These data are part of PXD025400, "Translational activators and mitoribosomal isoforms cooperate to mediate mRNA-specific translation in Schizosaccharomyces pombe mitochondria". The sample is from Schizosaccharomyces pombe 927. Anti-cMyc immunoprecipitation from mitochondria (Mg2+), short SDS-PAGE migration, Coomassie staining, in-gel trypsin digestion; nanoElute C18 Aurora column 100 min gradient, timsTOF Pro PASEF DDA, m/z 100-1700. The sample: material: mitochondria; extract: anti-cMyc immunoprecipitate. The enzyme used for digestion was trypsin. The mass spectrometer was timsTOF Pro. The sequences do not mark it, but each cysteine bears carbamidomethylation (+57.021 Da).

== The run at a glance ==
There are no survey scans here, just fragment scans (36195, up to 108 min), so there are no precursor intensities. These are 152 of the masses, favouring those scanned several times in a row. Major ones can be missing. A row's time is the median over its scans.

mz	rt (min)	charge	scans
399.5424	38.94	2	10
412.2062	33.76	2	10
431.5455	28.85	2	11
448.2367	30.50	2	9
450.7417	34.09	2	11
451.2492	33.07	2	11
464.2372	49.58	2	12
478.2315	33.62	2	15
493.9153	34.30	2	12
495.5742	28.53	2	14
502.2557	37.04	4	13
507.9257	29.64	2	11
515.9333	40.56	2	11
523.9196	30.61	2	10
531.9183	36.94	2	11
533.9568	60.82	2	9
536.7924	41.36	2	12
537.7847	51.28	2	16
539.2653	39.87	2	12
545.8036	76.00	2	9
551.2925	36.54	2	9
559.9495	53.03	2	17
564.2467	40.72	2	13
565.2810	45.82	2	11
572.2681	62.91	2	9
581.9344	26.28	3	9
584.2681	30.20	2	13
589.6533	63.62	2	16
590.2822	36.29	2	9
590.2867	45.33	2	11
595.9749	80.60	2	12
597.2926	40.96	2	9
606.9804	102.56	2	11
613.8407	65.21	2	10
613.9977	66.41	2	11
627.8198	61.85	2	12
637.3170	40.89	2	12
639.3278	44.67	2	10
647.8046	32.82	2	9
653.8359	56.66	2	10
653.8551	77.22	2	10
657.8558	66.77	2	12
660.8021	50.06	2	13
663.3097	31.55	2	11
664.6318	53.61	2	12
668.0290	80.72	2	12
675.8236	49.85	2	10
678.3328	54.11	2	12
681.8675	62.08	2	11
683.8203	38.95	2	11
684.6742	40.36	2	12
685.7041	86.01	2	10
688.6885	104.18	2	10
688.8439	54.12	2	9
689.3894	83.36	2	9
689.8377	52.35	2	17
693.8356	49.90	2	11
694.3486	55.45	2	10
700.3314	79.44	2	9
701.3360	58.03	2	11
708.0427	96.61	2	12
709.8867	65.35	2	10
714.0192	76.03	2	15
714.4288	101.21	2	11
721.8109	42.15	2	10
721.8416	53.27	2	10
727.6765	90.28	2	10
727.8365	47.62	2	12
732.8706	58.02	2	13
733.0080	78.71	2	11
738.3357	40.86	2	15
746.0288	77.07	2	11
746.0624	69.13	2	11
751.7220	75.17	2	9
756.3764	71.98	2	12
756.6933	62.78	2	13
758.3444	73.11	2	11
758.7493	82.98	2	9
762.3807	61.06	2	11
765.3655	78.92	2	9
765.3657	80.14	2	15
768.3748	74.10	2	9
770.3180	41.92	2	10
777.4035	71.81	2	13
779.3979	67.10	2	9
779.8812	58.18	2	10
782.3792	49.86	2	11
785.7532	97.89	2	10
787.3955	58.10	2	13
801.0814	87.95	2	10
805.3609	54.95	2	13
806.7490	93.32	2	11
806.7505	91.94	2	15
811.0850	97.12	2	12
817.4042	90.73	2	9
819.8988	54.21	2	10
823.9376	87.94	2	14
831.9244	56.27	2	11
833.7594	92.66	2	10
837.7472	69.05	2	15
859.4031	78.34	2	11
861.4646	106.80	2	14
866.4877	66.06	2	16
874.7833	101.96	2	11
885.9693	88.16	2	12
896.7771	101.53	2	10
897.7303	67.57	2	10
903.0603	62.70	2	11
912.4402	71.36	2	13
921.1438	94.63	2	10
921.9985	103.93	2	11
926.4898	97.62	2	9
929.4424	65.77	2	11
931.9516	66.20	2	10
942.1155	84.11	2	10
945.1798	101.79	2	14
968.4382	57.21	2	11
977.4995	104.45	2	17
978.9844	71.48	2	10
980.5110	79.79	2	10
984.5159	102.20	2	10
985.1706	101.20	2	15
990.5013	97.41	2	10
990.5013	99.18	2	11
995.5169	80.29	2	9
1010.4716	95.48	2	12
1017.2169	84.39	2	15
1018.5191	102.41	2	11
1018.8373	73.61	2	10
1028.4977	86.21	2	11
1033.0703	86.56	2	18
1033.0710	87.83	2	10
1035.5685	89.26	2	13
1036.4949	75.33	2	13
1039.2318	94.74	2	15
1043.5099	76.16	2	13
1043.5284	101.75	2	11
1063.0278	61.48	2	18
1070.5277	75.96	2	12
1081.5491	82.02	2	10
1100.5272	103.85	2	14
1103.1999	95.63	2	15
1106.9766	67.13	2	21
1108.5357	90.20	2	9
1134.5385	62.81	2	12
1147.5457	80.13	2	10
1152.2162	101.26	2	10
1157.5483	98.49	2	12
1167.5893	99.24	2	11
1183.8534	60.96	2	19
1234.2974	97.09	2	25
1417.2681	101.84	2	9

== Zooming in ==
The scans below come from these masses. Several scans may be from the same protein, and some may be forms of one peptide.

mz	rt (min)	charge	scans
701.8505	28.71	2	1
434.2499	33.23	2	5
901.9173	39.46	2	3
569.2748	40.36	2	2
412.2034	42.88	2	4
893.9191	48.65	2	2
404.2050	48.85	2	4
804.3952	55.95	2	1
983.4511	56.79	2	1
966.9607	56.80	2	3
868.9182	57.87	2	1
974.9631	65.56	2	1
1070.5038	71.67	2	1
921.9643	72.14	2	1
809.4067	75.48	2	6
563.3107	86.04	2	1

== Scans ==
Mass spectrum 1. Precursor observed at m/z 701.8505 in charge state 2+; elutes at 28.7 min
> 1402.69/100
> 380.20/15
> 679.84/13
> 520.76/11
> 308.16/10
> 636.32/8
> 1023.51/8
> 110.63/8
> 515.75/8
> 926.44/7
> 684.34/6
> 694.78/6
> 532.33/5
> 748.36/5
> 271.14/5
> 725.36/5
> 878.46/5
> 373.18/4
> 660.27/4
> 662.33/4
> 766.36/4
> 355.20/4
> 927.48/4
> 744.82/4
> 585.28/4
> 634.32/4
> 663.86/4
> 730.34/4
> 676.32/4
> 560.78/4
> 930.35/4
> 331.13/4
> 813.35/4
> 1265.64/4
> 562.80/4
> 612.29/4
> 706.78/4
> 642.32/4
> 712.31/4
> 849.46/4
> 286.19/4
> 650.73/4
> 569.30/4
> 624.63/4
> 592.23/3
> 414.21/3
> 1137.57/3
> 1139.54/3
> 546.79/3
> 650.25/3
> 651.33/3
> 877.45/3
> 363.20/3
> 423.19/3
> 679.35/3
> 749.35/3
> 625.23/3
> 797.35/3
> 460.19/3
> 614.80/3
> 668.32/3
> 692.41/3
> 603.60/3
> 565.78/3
Matches: {"HKNPLTGEYSEK": "90%"}
From: Calnexin homolog (cal1, P36581)
Fragment annotation:
m/z 712.31: y6+
m/z 813.35: y7+
m/z 926.44: y8+
m/z 1023.51: y9+
m/z 1265.64: y11+
m/z 380.20: b3+
m/z 877.45: b8+
m/z 520.76: b9++
m/z 1402.69: precursor+

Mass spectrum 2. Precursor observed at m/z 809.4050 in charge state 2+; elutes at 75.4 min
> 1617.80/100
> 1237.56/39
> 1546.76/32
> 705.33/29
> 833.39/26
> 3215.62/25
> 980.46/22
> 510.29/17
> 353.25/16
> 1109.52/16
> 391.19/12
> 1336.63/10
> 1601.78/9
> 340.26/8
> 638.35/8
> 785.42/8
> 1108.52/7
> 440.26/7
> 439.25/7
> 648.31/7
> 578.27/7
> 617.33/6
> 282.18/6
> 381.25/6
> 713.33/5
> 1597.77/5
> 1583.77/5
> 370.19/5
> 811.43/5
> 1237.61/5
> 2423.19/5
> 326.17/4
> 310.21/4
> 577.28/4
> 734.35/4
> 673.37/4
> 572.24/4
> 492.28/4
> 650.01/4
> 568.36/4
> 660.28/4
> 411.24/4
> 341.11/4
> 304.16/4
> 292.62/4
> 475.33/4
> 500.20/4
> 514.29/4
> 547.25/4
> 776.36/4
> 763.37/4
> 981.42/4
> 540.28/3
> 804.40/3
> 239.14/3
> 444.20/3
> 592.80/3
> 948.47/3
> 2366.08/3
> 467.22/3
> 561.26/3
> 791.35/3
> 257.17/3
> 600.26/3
Matches: {"APLVEQFQGAWSER": "99%"}
From: Calnexin homolog (cal1, P36581)
Fragment annotation:
m/z 304.16: y2+
m/z 391.19: y3+
m/z 577.28: y4+
m/z 648.31: y5+
m/z 705.33: y6+
m/z 833.39: y7+
m/z 980.46: y8+
m/z 1108.52: y9+
m/z 1237.56: y10+
m/z 1336.63: y11+
m/z 1546.76: y13+
m/z 282.18: b3+
m/z 381.25: b4+
m/z 510.29: b5+
m/z 638.35: b6+
m/z 785.42: b7+
m/z 492.28: b5-H2O+
m/z 353.25: a4+
m/z 1617.80: precursor+
m/z 310.21: internal-PLV
m/z 439.25: internal-PLVE

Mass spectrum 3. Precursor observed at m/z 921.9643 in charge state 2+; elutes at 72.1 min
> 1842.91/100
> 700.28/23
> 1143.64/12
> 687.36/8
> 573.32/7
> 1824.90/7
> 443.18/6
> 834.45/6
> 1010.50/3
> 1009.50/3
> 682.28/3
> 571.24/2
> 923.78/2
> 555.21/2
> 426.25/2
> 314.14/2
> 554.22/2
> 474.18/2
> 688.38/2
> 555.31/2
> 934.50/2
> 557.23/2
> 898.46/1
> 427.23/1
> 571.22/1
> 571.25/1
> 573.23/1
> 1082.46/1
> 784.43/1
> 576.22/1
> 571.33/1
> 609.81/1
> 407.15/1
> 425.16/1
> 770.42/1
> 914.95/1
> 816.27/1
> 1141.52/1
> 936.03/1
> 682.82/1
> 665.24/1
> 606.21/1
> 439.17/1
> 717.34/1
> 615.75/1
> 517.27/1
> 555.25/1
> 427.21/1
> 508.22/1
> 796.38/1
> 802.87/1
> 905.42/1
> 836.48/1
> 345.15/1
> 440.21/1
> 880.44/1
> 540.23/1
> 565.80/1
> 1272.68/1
Matches: {"PESEQEPLVFNPTEVK": "90%"}
From: Calnexin homolog (cal1, P36581)
Fragment annotation:
m/z 573.32: y5+
m/z 687.36: y6+
m/z 834.45: y7+
m/z 1143.64: y10+
m/z 1272.68: y11+
m/z 443.18: b4+
m/z 571.24: b5+
m/z 700.28: b6+
m/z 1009.50: b9+
m/z 555.31: y5-H2O+
m/z 425.16: b4-H2O+
m/z 554.22: b5-NH3+
m/z 682.28: b6-H2O+
m/z 1842.91: precursor+
m/z 571.33: internal-PLVFN
m/z 1010.50: b9+ isotope

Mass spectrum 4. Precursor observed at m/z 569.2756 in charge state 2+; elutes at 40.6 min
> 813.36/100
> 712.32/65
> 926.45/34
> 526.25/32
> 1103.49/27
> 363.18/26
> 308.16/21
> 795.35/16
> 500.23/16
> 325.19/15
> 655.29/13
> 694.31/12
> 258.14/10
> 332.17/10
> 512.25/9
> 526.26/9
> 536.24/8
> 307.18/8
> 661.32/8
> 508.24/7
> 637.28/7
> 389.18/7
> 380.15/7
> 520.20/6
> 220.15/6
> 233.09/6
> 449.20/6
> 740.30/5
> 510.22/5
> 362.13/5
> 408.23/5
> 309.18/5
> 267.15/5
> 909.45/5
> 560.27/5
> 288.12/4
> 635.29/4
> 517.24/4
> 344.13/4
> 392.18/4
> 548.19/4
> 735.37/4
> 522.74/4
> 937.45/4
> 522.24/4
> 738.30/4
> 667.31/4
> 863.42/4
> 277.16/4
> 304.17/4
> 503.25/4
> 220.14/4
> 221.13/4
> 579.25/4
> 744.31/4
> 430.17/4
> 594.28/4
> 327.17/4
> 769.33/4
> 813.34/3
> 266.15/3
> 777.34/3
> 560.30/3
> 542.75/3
Compared with scan 1, this peptide measures about 265.15 Da lighter. The peaks in common include scan 1's y6+, y7+ and y8+.
Matches: {"NPLTGEYSEK": "99%"}
From: Calnexin homolog (cal1, P36581)
Fragment annotation:
m/z 363.18: y3+
m/z 526.25: y4+
m/z 655.29: y5+
m/z 712.32: y6+
m/z 813.36: y7+
m/z 926.45: y8+
m/z 512.25: y9++
m/z 325.19: b3+
m/z 258.14: y2-H2O+
m/z 508.24: y4-H2O+
m/z 637.28: y5-H2O+
m/z 694.31: y6-H2O+
m/z 795.35: y7-H2O+
m/z 503.25: y9-H2O++
m/z 307.18: b3-H2O+
m/z 308.16: b3-NH3+
m/z 408.23: b4-H2O+
m/z 594.28: b6-H2O+
m/z 560.27: precursor-H2O++
m/z 288.12: internal-TGE
m/z 362.13: internal-EYS-H2O
m/z 380.15: internal-EYS
m/z 661.32: internal-PLTGEY

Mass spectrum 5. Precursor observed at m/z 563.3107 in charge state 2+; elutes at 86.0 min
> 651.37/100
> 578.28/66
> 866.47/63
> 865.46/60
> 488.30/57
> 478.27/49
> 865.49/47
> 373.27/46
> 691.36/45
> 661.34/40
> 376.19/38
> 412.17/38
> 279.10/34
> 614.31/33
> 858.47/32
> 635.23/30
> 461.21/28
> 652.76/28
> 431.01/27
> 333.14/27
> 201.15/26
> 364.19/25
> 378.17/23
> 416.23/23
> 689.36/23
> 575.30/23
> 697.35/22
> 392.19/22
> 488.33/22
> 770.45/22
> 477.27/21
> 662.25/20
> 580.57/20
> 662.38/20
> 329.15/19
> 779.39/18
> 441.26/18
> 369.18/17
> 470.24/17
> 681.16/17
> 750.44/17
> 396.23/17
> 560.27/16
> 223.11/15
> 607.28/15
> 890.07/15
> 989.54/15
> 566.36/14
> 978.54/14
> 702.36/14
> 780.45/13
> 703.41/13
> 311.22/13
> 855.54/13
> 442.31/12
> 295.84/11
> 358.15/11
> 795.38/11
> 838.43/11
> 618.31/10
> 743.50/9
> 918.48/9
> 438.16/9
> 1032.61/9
Matches: {"FLDVYDIIK": "99%"}
From: Calnexin homolog (cal1, P36581)
Fragment annotation:
m/z 488.30: y4+
m/z 651.37: y5+
m/z 750.44: y6+
m/z 865.46: y7+
m/z 978.54: y8+
m/z 376.19: b3+

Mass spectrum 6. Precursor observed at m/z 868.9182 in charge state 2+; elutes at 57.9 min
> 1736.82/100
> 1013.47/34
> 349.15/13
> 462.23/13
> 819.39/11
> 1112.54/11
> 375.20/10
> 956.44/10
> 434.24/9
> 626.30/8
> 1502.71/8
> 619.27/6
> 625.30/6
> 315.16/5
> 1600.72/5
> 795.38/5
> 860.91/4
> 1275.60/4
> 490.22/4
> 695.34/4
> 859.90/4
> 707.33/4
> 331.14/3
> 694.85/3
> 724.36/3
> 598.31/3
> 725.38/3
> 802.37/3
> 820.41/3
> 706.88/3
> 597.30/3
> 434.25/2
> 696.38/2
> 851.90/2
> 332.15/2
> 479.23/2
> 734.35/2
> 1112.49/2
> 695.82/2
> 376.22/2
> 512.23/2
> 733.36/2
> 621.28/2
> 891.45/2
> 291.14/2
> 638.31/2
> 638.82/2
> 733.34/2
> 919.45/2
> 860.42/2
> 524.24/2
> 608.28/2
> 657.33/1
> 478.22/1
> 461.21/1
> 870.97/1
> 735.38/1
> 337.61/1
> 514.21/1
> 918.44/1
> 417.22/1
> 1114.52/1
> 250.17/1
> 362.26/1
Matches: {"FSNIYVGHSIEDAER": "99%"}
From: Calnexin homolog (cal1, P36581)
Fragment annotation:
m/z 375.20: y3+
m/z 490.22: y4+
m/z 619.27: y5+
m/z 819.39: y7+
m/z 956.44: y8+
m/z 1013.47: y9+
m/z 1112.54: y10+
m/z 1275.60: y11+
m/z 638.31: y11++
m/z 694.85: y12++
m/z 1502.71: y13+
m/z 795.38: y14++
m/z 349.15: b3+
m/z 462.23: b4+
m/z 625.30: b5+
m/z 724.36: b6+
m/z 918.44: b8+
m/z 802.37: y7-NH3+
m/z 331.14: b3-H2O+
m/z 707.33: b6-NH3+
m/z 434.24: a4+
m/z 597.30: a5+
m/z 696.38: a6+
m/z 859.90: precursor-H2O++
m/z 860.42: precursor-NH3++
m/z 1736.82: precursor+
m/z 376.22: internal-IYV
m/z 638.82: y11++ isotope

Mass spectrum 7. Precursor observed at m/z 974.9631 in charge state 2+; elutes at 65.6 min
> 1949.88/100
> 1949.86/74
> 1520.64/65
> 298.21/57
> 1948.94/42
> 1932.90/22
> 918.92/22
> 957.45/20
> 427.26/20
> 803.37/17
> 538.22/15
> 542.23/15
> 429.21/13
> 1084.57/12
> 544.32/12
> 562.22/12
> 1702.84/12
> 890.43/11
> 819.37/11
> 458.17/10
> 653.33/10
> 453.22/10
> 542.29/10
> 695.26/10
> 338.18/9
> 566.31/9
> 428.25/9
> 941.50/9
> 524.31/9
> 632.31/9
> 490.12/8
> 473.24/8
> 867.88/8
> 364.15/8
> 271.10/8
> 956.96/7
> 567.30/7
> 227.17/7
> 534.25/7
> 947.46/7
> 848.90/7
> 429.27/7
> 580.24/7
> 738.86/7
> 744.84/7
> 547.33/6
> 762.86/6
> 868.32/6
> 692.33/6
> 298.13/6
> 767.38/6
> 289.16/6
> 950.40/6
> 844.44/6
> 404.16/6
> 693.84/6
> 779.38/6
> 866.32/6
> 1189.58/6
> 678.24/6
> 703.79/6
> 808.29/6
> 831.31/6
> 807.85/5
Matches: {"LLAEPTHGEM(+15.99)SNSIDYR": "98%"}
From: Calnexin homolog (cal1, P36581)
Fragment annotation:
m/z 338.18: y2+
m/z 453.22: y3+
m/z 566.31: y4+
m/z 653.33: y5+
m/z 767.38: y6+
m/z 227.17: b2+
m/z 298.21: b3+
m/z 427.26: b4+
m/z 524.31: b5+
m/z 692.33: b13++

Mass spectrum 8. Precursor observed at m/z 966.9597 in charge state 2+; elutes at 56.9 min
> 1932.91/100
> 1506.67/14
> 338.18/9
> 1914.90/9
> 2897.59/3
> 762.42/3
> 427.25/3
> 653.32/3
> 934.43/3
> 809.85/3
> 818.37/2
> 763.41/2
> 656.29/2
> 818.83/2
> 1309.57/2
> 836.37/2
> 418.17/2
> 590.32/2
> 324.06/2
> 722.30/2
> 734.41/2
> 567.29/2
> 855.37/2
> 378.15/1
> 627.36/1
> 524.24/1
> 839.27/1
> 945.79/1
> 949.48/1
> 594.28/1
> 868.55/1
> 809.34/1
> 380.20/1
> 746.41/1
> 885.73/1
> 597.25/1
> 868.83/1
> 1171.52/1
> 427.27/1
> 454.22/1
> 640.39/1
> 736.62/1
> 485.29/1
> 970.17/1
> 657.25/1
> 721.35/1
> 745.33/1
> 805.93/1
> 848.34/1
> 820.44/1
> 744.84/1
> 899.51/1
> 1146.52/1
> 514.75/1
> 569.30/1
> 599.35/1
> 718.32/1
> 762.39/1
Against scan 7, the neutral mass is about 16.01 Da lighter. Shared peaks include scan 7's b4+, y2+ and y5+.
Matches: {"LLAEPTHGEMSNSIDYR": "90%"}
From: Calnexin homolog (cal1, P36581)
Fragment annotation:
m/z 338.18: y2+
m/z 653.32: y5+
m/z 1171.52: y10+
m/z 1506.67: y13+
m/z 818.37: y14++
m/z 427.25: b4+
m/z 762.42: b7+
m/z 744.84: y13-H2O++
m/z 745.33: y13-NH3++
m/z 809.34: y14-H2O++
m/z 809.85: y14-NH3++
m/z 1932.91: precursor+

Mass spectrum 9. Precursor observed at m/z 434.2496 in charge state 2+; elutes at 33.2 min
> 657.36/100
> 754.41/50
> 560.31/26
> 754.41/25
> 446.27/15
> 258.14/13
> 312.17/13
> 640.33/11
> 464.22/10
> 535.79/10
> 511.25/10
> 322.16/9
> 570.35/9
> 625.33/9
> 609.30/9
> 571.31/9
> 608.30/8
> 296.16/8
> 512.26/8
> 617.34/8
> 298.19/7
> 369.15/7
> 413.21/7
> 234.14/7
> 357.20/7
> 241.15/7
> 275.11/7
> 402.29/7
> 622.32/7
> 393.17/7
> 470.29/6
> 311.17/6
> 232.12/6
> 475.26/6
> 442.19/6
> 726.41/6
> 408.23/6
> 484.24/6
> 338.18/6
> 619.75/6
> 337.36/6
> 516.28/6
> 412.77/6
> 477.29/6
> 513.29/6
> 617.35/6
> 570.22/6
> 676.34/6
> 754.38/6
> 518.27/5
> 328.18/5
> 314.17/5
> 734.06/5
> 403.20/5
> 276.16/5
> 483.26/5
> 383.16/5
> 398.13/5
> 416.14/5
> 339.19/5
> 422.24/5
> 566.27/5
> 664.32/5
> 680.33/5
Matches: {"LPPNVAEK": "99%"}
From: Calnexin homolog (cal1, P36581)
Fragment annotation:
m/z 276.16: y2+
m/z 560.31: y5+
m/z 657.36: y6+
m/z 754.41: y7+
m/z 422.24: b4+
m/z 258.14: y2-H2O+
m/z 640.33: y6-NH3+
m/z 511.25: internal-PNVAE
m/z 608.30: internal-PPNVAE

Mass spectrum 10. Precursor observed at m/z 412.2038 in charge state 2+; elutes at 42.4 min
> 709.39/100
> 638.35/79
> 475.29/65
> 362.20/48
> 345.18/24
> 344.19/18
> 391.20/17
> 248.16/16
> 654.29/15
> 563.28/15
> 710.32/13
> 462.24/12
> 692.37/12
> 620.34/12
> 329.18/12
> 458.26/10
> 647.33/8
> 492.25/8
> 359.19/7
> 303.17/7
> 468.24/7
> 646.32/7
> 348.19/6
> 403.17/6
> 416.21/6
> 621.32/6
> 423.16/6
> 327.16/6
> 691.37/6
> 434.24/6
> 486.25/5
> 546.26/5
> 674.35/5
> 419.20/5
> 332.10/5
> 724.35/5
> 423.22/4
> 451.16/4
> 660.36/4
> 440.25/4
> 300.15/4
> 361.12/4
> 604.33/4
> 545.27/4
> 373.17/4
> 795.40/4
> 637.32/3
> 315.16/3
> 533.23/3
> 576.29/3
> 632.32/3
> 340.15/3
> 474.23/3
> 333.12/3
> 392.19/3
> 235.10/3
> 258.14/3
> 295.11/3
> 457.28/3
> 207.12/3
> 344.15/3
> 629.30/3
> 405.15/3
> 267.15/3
Matches: {"IM(+15.99)FGPDK": "90%"}
From: Calnexin homolog (cal1, P36581)
Fragment annotation:
m/z 359.19: y3+
m/z 416.21: y4+
m/z 563.28: y5+
m/z 710.32: y6+
m/z 545.27: y5-H2O+
m/z 546.26: y5-NH3+
m/z 646.32: y6-CH4SO+

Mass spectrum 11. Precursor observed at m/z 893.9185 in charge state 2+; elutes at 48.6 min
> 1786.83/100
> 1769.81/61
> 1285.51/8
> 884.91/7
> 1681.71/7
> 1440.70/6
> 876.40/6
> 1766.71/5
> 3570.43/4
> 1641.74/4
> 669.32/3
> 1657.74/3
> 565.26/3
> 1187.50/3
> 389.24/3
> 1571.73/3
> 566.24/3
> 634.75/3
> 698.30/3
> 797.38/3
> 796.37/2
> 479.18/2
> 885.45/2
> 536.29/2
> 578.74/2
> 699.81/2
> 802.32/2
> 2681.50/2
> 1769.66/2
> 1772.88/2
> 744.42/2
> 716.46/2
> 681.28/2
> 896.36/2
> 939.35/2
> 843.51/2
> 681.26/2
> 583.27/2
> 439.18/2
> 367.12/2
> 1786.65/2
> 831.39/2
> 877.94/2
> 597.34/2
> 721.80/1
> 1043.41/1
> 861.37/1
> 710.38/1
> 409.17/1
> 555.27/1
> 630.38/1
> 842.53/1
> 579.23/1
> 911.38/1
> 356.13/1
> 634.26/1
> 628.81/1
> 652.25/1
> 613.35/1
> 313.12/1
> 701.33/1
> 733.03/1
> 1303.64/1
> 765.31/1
Matches: {"QSMHVDEESNQILEK": "99%"}
From: Calnexin homolog (cal1, P36581)
Fragment annotation:
m/z 389.24: y3+
m/z 630.38: y5+
m/z 744.42: y6+
m/z 1303.64: y11+
m/z 1440.70: y12+
m/z 1571.73: y13+
m/z 583.27: b5+
m/z 698.30: b6+
m/z 1043.41: b9+
m/z 579.23: b10++
m/z 1285.51: b11+
m/z 699.81: b12++
m/z 613.35: y5-NH3+
m/z 1641.74: y14-NH3+
m/z 565.26: b5-H2O+
m/z 566.24: b5-NH3+
m/z 681.26: b6-NH3+
m/z 939.35: b8-NH3+
m/z 634.26: b11-H2O++
m/z 634.75: b11-NH3++
m/z 555.27: a5+
m/z 884.91: precursor-H2O++
m/z 1786.83: precursor+

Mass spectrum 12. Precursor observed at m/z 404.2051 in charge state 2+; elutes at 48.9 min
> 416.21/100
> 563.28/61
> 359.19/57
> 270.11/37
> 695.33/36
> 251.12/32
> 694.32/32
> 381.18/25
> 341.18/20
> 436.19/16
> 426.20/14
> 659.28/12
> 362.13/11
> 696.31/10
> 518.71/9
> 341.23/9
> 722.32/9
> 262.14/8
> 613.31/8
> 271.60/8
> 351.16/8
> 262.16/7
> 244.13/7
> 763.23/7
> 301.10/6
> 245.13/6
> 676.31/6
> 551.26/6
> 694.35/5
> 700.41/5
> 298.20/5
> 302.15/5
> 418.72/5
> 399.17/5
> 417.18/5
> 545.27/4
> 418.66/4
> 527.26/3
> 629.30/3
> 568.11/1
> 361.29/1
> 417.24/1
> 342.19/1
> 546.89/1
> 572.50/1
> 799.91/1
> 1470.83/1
Compared with scan 10, the neutral mass is about 16.00 Da lighter. The peaks in common include scan 10's y3+, y4+ and y5+. Moved by the same mass: that scan's y6+ to 694.32.
Matches: {"IMFGPDK": "99%"}
From: Calnexin homolog (cal1, P36581)
Fragment annotation:
m/z 262.14: y2+
m/z 359.19: y3+
m/z 416.21: y4+
m/z 563.28: y5+
m/z 694.32: y6+
m/z 244.13: y2-H2O+
m/z 341.18: y3-H2O+
m/z 545.27: y5-H2O+
m/z 676.31: y6-H2O+
m/z 270.11: internal-GPD
m/z 417.18: internal-FGPD

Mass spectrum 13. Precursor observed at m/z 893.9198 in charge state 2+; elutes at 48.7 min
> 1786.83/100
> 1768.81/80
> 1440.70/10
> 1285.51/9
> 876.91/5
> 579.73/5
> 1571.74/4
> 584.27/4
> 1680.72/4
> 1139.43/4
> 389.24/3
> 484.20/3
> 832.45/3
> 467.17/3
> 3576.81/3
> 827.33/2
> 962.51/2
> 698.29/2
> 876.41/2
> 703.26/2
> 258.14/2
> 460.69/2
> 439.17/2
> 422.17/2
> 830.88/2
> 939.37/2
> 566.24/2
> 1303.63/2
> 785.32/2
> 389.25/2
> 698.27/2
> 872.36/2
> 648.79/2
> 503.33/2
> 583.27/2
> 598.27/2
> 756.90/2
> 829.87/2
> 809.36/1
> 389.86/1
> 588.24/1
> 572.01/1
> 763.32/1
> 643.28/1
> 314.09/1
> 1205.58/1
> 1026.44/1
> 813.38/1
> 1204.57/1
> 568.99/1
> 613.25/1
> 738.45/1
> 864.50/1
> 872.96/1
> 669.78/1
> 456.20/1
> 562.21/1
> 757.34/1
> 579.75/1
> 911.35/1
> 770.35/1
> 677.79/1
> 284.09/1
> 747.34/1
The same precursor as scan 11 and at about the same time. The peaks in common include scan 11's b5+, b6+, b11+, y3+, y11+, y12+ and y13+.
Matches: {"QSMHVDEESNQILEK": "99%"}
From: Calnexin homolog (cal1, P36581)
Fragment annotation:
m/z 389.24: y3+
m/z 1204.57: y10+
m/z 1303.63: y11+
m/z 1440.70: y12+
m/z 1571.74: y13+
m/z 829.87: y14++
m/z 484.20: b4+
m/z 583.27: b5+
m/z 698.29: b6+
m/z 827.33: b7+
m/z 1285.51: b11+
m/z 258.14: y2-H2O+
m/z 467.17: b4-NH3+
m/z 566.24: b5-NH3+
m/z 939.37: b8-NH3+
m/z 1139.43: b10-H2O+
m/z 747.34: b13-H2O++
m/z 1786.83: precursor+
m/z 1205.58: y10+ isotope

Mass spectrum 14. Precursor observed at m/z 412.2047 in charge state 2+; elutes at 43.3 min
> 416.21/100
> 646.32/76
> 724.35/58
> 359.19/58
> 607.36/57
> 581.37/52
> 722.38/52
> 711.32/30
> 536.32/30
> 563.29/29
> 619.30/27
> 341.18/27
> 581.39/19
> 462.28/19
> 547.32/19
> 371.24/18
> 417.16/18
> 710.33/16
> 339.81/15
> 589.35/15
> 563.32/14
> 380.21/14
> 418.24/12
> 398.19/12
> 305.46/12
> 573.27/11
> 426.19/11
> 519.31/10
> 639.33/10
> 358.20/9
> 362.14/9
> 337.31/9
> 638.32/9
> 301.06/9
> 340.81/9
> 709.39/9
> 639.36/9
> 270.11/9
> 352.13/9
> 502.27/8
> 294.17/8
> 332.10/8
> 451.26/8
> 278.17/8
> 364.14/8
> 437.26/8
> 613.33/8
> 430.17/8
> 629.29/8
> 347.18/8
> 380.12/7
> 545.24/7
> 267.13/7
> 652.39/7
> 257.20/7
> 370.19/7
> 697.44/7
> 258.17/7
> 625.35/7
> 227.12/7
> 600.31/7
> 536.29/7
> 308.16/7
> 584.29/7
The same precursor as scan 10. The peaks in common include scan 10's y3+, y4+, y5+ and y6+.
Matches: {"IM(+15.99)FGPDK": "99%"}
From: Calnexin homolog (cal1, P36581)
Fragment annotation:
m/z 359.19: y3+
m/z 416.21: y4+
m/z 563.29: y5+
m/z 710.33: y6+
m/z 341.18: y3-H2O+
m/z 646.32: y6-CH4SO+
m/z 380.21: a3+
m/z 270.11: internal-GPD
m/z 352.13: internal-M(+15.99)FG

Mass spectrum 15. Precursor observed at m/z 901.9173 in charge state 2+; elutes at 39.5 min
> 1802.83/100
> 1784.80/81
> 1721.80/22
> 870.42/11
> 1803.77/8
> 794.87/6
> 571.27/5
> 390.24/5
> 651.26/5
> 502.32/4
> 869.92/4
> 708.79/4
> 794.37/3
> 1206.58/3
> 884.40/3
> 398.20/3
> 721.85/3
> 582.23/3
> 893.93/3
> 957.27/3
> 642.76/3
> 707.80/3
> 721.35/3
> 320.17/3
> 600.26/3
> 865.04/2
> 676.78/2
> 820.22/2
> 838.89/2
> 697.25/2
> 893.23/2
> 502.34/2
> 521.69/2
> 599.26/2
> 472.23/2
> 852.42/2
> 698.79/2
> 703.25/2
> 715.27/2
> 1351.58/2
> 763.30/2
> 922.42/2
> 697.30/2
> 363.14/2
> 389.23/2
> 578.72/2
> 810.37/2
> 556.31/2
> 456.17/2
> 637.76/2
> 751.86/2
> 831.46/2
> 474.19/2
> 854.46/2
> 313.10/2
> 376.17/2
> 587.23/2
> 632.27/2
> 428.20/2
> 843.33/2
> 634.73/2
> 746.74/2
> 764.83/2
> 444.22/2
Relative to scan 11, the neutral mass is about 16.00 Da heavier. Moved by the same mass, divided by the ion's charge: scan 11's b5+ to 599.26, b10++ to 587.23, b12++ to 707.80.
Matches: {"QSM(+15.99)HVDEESNQILEK": "90%"}
From: Calnexin homolog (cal1, P36581)
Fragment annotation:
m/z 502.32: y4+
m/z 831.46: y7+
m/z 794.37: y13++
m/z 363.14: b3+
m/z 599.26: b5+
m/z 843.33: b7+
m/z 587.23: b10++
m/z 651.26: b11++
m/z 707.80: b12++
m/z 582.23: b5-NH3+
m/z 697.25: b6-NH3+
m/z 521.69: b9-NH3++
m/z 578.72: b10-NH3++
m/z 698.79: b12-H2O++
m/z 571.27: a5+
m/z 869.92: precursor-CH4SO++
m/z 1802.83: precursor+

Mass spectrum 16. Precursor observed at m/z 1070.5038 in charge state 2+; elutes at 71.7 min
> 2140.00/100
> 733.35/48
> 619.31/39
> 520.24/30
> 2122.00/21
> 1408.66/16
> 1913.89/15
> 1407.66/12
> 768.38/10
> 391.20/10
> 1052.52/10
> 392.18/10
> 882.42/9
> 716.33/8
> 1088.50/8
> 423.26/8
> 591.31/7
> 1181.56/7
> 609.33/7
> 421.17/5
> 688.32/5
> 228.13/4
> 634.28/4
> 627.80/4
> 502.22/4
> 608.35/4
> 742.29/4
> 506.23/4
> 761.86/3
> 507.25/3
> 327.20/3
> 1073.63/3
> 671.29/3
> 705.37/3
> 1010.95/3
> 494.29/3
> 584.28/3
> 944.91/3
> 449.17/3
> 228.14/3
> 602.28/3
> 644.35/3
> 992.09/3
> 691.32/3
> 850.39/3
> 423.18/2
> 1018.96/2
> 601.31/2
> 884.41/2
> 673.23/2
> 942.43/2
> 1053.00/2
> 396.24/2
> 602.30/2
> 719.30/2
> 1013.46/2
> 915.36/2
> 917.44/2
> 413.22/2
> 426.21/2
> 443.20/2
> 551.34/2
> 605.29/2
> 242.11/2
Matches: {"VQYEVNPEEGLNCGGAYLK": "99%"}
From: Calnexin homolog (cal1, P36581)
Fragment annotation:
m/z 423.26: y3+
m/z 494.29: y4+
m/z 608.35: y6+
m/z 768.38: y7+
m/z 882.42: y8+
m/z 1052.52: y10+
m/z 1181.56: y11+
m/z 1407.66: y13+
m/z 228.14: b2+
m/z 391.20: b3+
m/z 520.24: b4+
m/z 619.31: b5+
m/z 733.35: b6+
m/z 1088.50: b9+
m/z 591.31: y6-NH3+
m/z 502.22: b4-H2O+
m/z 601.31: b5-H2O+
m/z 602.28: b5-NH3+
m/z 716.33: b6-NH3+
m/z 942.43: b8-NH3+
m/z 2140.00: precursor+
m/z 392.18: internal-YEV
m/z 421.17: internal-QYE
m/z 1408.66: y13+ isotope

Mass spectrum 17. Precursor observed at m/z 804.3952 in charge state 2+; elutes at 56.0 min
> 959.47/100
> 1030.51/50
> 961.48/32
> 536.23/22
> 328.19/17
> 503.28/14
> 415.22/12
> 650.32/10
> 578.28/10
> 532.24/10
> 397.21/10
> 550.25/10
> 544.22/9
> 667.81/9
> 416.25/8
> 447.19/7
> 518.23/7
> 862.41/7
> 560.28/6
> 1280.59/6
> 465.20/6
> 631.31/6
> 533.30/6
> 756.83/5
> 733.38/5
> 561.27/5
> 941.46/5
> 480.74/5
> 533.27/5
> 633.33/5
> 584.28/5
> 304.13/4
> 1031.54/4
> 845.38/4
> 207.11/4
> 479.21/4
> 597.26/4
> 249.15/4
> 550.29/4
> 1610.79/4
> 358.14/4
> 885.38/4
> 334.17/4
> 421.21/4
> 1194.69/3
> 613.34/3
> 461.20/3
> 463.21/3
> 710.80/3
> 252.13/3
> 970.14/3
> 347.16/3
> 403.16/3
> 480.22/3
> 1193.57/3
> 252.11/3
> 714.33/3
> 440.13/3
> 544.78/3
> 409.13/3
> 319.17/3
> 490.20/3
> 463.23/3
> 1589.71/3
Matches: {"IDVSYAPETESPTAK": "99%"}
From: Calnexin homolog (cal1, P36581)
Fragment annotation:
m/z 416.25: y4+
m/z 503.28: y5+
m/z 733.38: y7+
m/z 862.41: y8+
m/z 959.47: y9+
m/z 1030.51: y10+
m/z 1193.57: y11+
m/z 1280.59: y12+
m/z 328.19: b3+
m/z 415.22: b4+
m/z 578.28: b5+
m/z 845.38: y8-NH3+
m/z 941.46: y9-H2O+
m/z 397.21: b4-H2O+
m/z 560.28: b5-H2O+
m/z 631.31: b6-H2O+
m/z 550.29: a5+
m/z 461.20: internal-YAPE
m/z 465.20: internal-DVSY
m/z 544.22: internal-PETES

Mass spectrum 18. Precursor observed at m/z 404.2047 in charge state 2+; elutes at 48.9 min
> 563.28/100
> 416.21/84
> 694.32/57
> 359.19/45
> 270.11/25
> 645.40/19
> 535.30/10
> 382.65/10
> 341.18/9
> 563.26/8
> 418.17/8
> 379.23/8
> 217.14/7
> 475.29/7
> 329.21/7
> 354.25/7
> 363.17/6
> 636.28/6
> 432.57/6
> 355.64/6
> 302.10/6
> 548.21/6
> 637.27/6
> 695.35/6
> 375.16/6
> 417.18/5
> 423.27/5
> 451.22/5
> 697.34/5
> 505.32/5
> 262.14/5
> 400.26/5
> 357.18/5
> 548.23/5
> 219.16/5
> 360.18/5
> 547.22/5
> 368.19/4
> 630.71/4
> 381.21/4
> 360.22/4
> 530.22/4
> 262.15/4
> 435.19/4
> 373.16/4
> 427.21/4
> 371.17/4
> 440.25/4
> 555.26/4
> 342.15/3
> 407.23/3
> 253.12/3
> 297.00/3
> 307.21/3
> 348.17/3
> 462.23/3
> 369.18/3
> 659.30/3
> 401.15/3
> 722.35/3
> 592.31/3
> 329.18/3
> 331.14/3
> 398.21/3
Same precursor as scan 12 and at about the same time. Recurring here: that scan's y2+, y3+, y4+, y5+ and y6+.
Matches: {"IMFGPDK": "99%"}
From: Calnexin homolog (cal1, P36581)
Fragment annotation:
m/z 262.14: y2+
m/z 359.19: y3+
m/z 416.21: y4+
m/z 563.28: y5+
m/z 694.32: y6+
m/z 341.18: y3-H2O+
m/z 398.21: y4-H2O+
m/z 217.14: a2+
m/z 270.11: internal-GPD

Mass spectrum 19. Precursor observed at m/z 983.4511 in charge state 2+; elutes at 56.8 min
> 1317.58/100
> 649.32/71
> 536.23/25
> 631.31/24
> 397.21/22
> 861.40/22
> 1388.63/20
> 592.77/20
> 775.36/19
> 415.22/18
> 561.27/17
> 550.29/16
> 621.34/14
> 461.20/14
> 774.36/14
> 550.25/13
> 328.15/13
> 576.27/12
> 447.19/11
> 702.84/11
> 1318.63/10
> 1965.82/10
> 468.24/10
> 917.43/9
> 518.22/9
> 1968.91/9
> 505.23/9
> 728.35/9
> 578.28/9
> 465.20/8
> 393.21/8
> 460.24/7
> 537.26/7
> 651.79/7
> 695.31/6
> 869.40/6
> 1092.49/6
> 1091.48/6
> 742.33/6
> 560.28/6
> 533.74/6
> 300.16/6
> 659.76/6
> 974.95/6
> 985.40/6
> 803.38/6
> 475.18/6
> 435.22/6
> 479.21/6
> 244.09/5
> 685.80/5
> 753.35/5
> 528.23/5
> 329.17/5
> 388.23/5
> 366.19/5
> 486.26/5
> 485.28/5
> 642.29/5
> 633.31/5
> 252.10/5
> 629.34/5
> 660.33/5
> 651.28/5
Compared with scan 17, the neutral mass is about 358.11 Da heavier. Shared peaks include scan 17's b4+ and b5+. Moved by the same mass: scan 17's y4+ to 774.36 (y7+ here), y5+ to 861.40 (y8+ here), y7+ to 1091.48 (y10+ here), y9+ to 1317.58 (y12+ here), y10+ to 1388.63 (y13+ here).
Matches: {"IDVSYAPETESPTAKNED": "99%"}
From: Calnexin homolog (cal1, P36581)
Fragment annotation:
m/z 505.23: y4+
m/z 576.27: y5+
m/z 774.36: y7+
m/z 861.40: y8+
m/z 1091.48: y10+
m/z 1317.58: y12+
m/z 1388.63: y13+
m/z 869.40: y16++
m/z 415.22: b4+
m/z 578.28: b5+
m/z 649.32: b6+
m/z 685.80: y13-H2O++
m/z 397.21: b4-H2O+
m/z 560.28: b5-H2O+
m/z 631.31: b6-H2O+
m/z 728.35: b7-H2O+
m/z 550.29: a5+
m/z 974.95: precursor-NH3++
m/z 328.15: internal-PET
m/z 465.20: internal-DVSY
m/z 1092.49: y10+ isotope

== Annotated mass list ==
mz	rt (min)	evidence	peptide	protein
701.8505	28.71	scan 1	HKNPLTGEYSEK	cal1
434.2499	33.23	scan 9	LPPNVAEK	cal1
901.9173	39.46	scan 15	QSM(+15.99)HVDEESNQILEK	cal1
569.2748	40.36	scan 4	NPLTGEYSEK	cal1
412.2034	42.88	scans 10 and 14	IM(+15.99)FGPDK	cal1
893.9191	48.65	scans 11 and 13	QSMHVDEESNQILEK	cal1
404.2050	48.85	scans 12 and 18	IMFGPDK	cal1
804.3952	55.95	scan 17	IDVSYAPETESPTAK	cal1
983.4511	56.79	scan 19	IDVSYAPETESPTAKNED	cal1
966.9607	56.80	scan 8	LLAEPTHGEMSNSIDYR	cal1
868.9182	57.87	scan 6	FSNIYVGHSIEDAER	cal1
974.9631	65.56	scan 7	LLAEPTHGEM(+15.99)SNSIDYR	cal1
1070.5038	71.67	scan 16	VQYEVNPEEGLNCGGAYLK	cal1
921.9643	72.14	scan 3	PESEQEPLVFNPTEVK	cal1
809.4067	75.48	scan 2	APLVEQFQGAWSER	cal1
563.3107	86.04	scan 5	FLDVYDIIK	cal1

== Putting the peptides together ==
- Scans 1, 2, 3, 4, 5, 6, 7, 8, 9, 10, 11, 12, 13, 14, 15, 16, 17, 18 and 19: 13 peptides of Calnexin homolog (cal1, P36581). These scans cover residues 24-53, 120-162, 175-186, 401-415, 441-464, 467-474 and 543-560 of its 560 residues.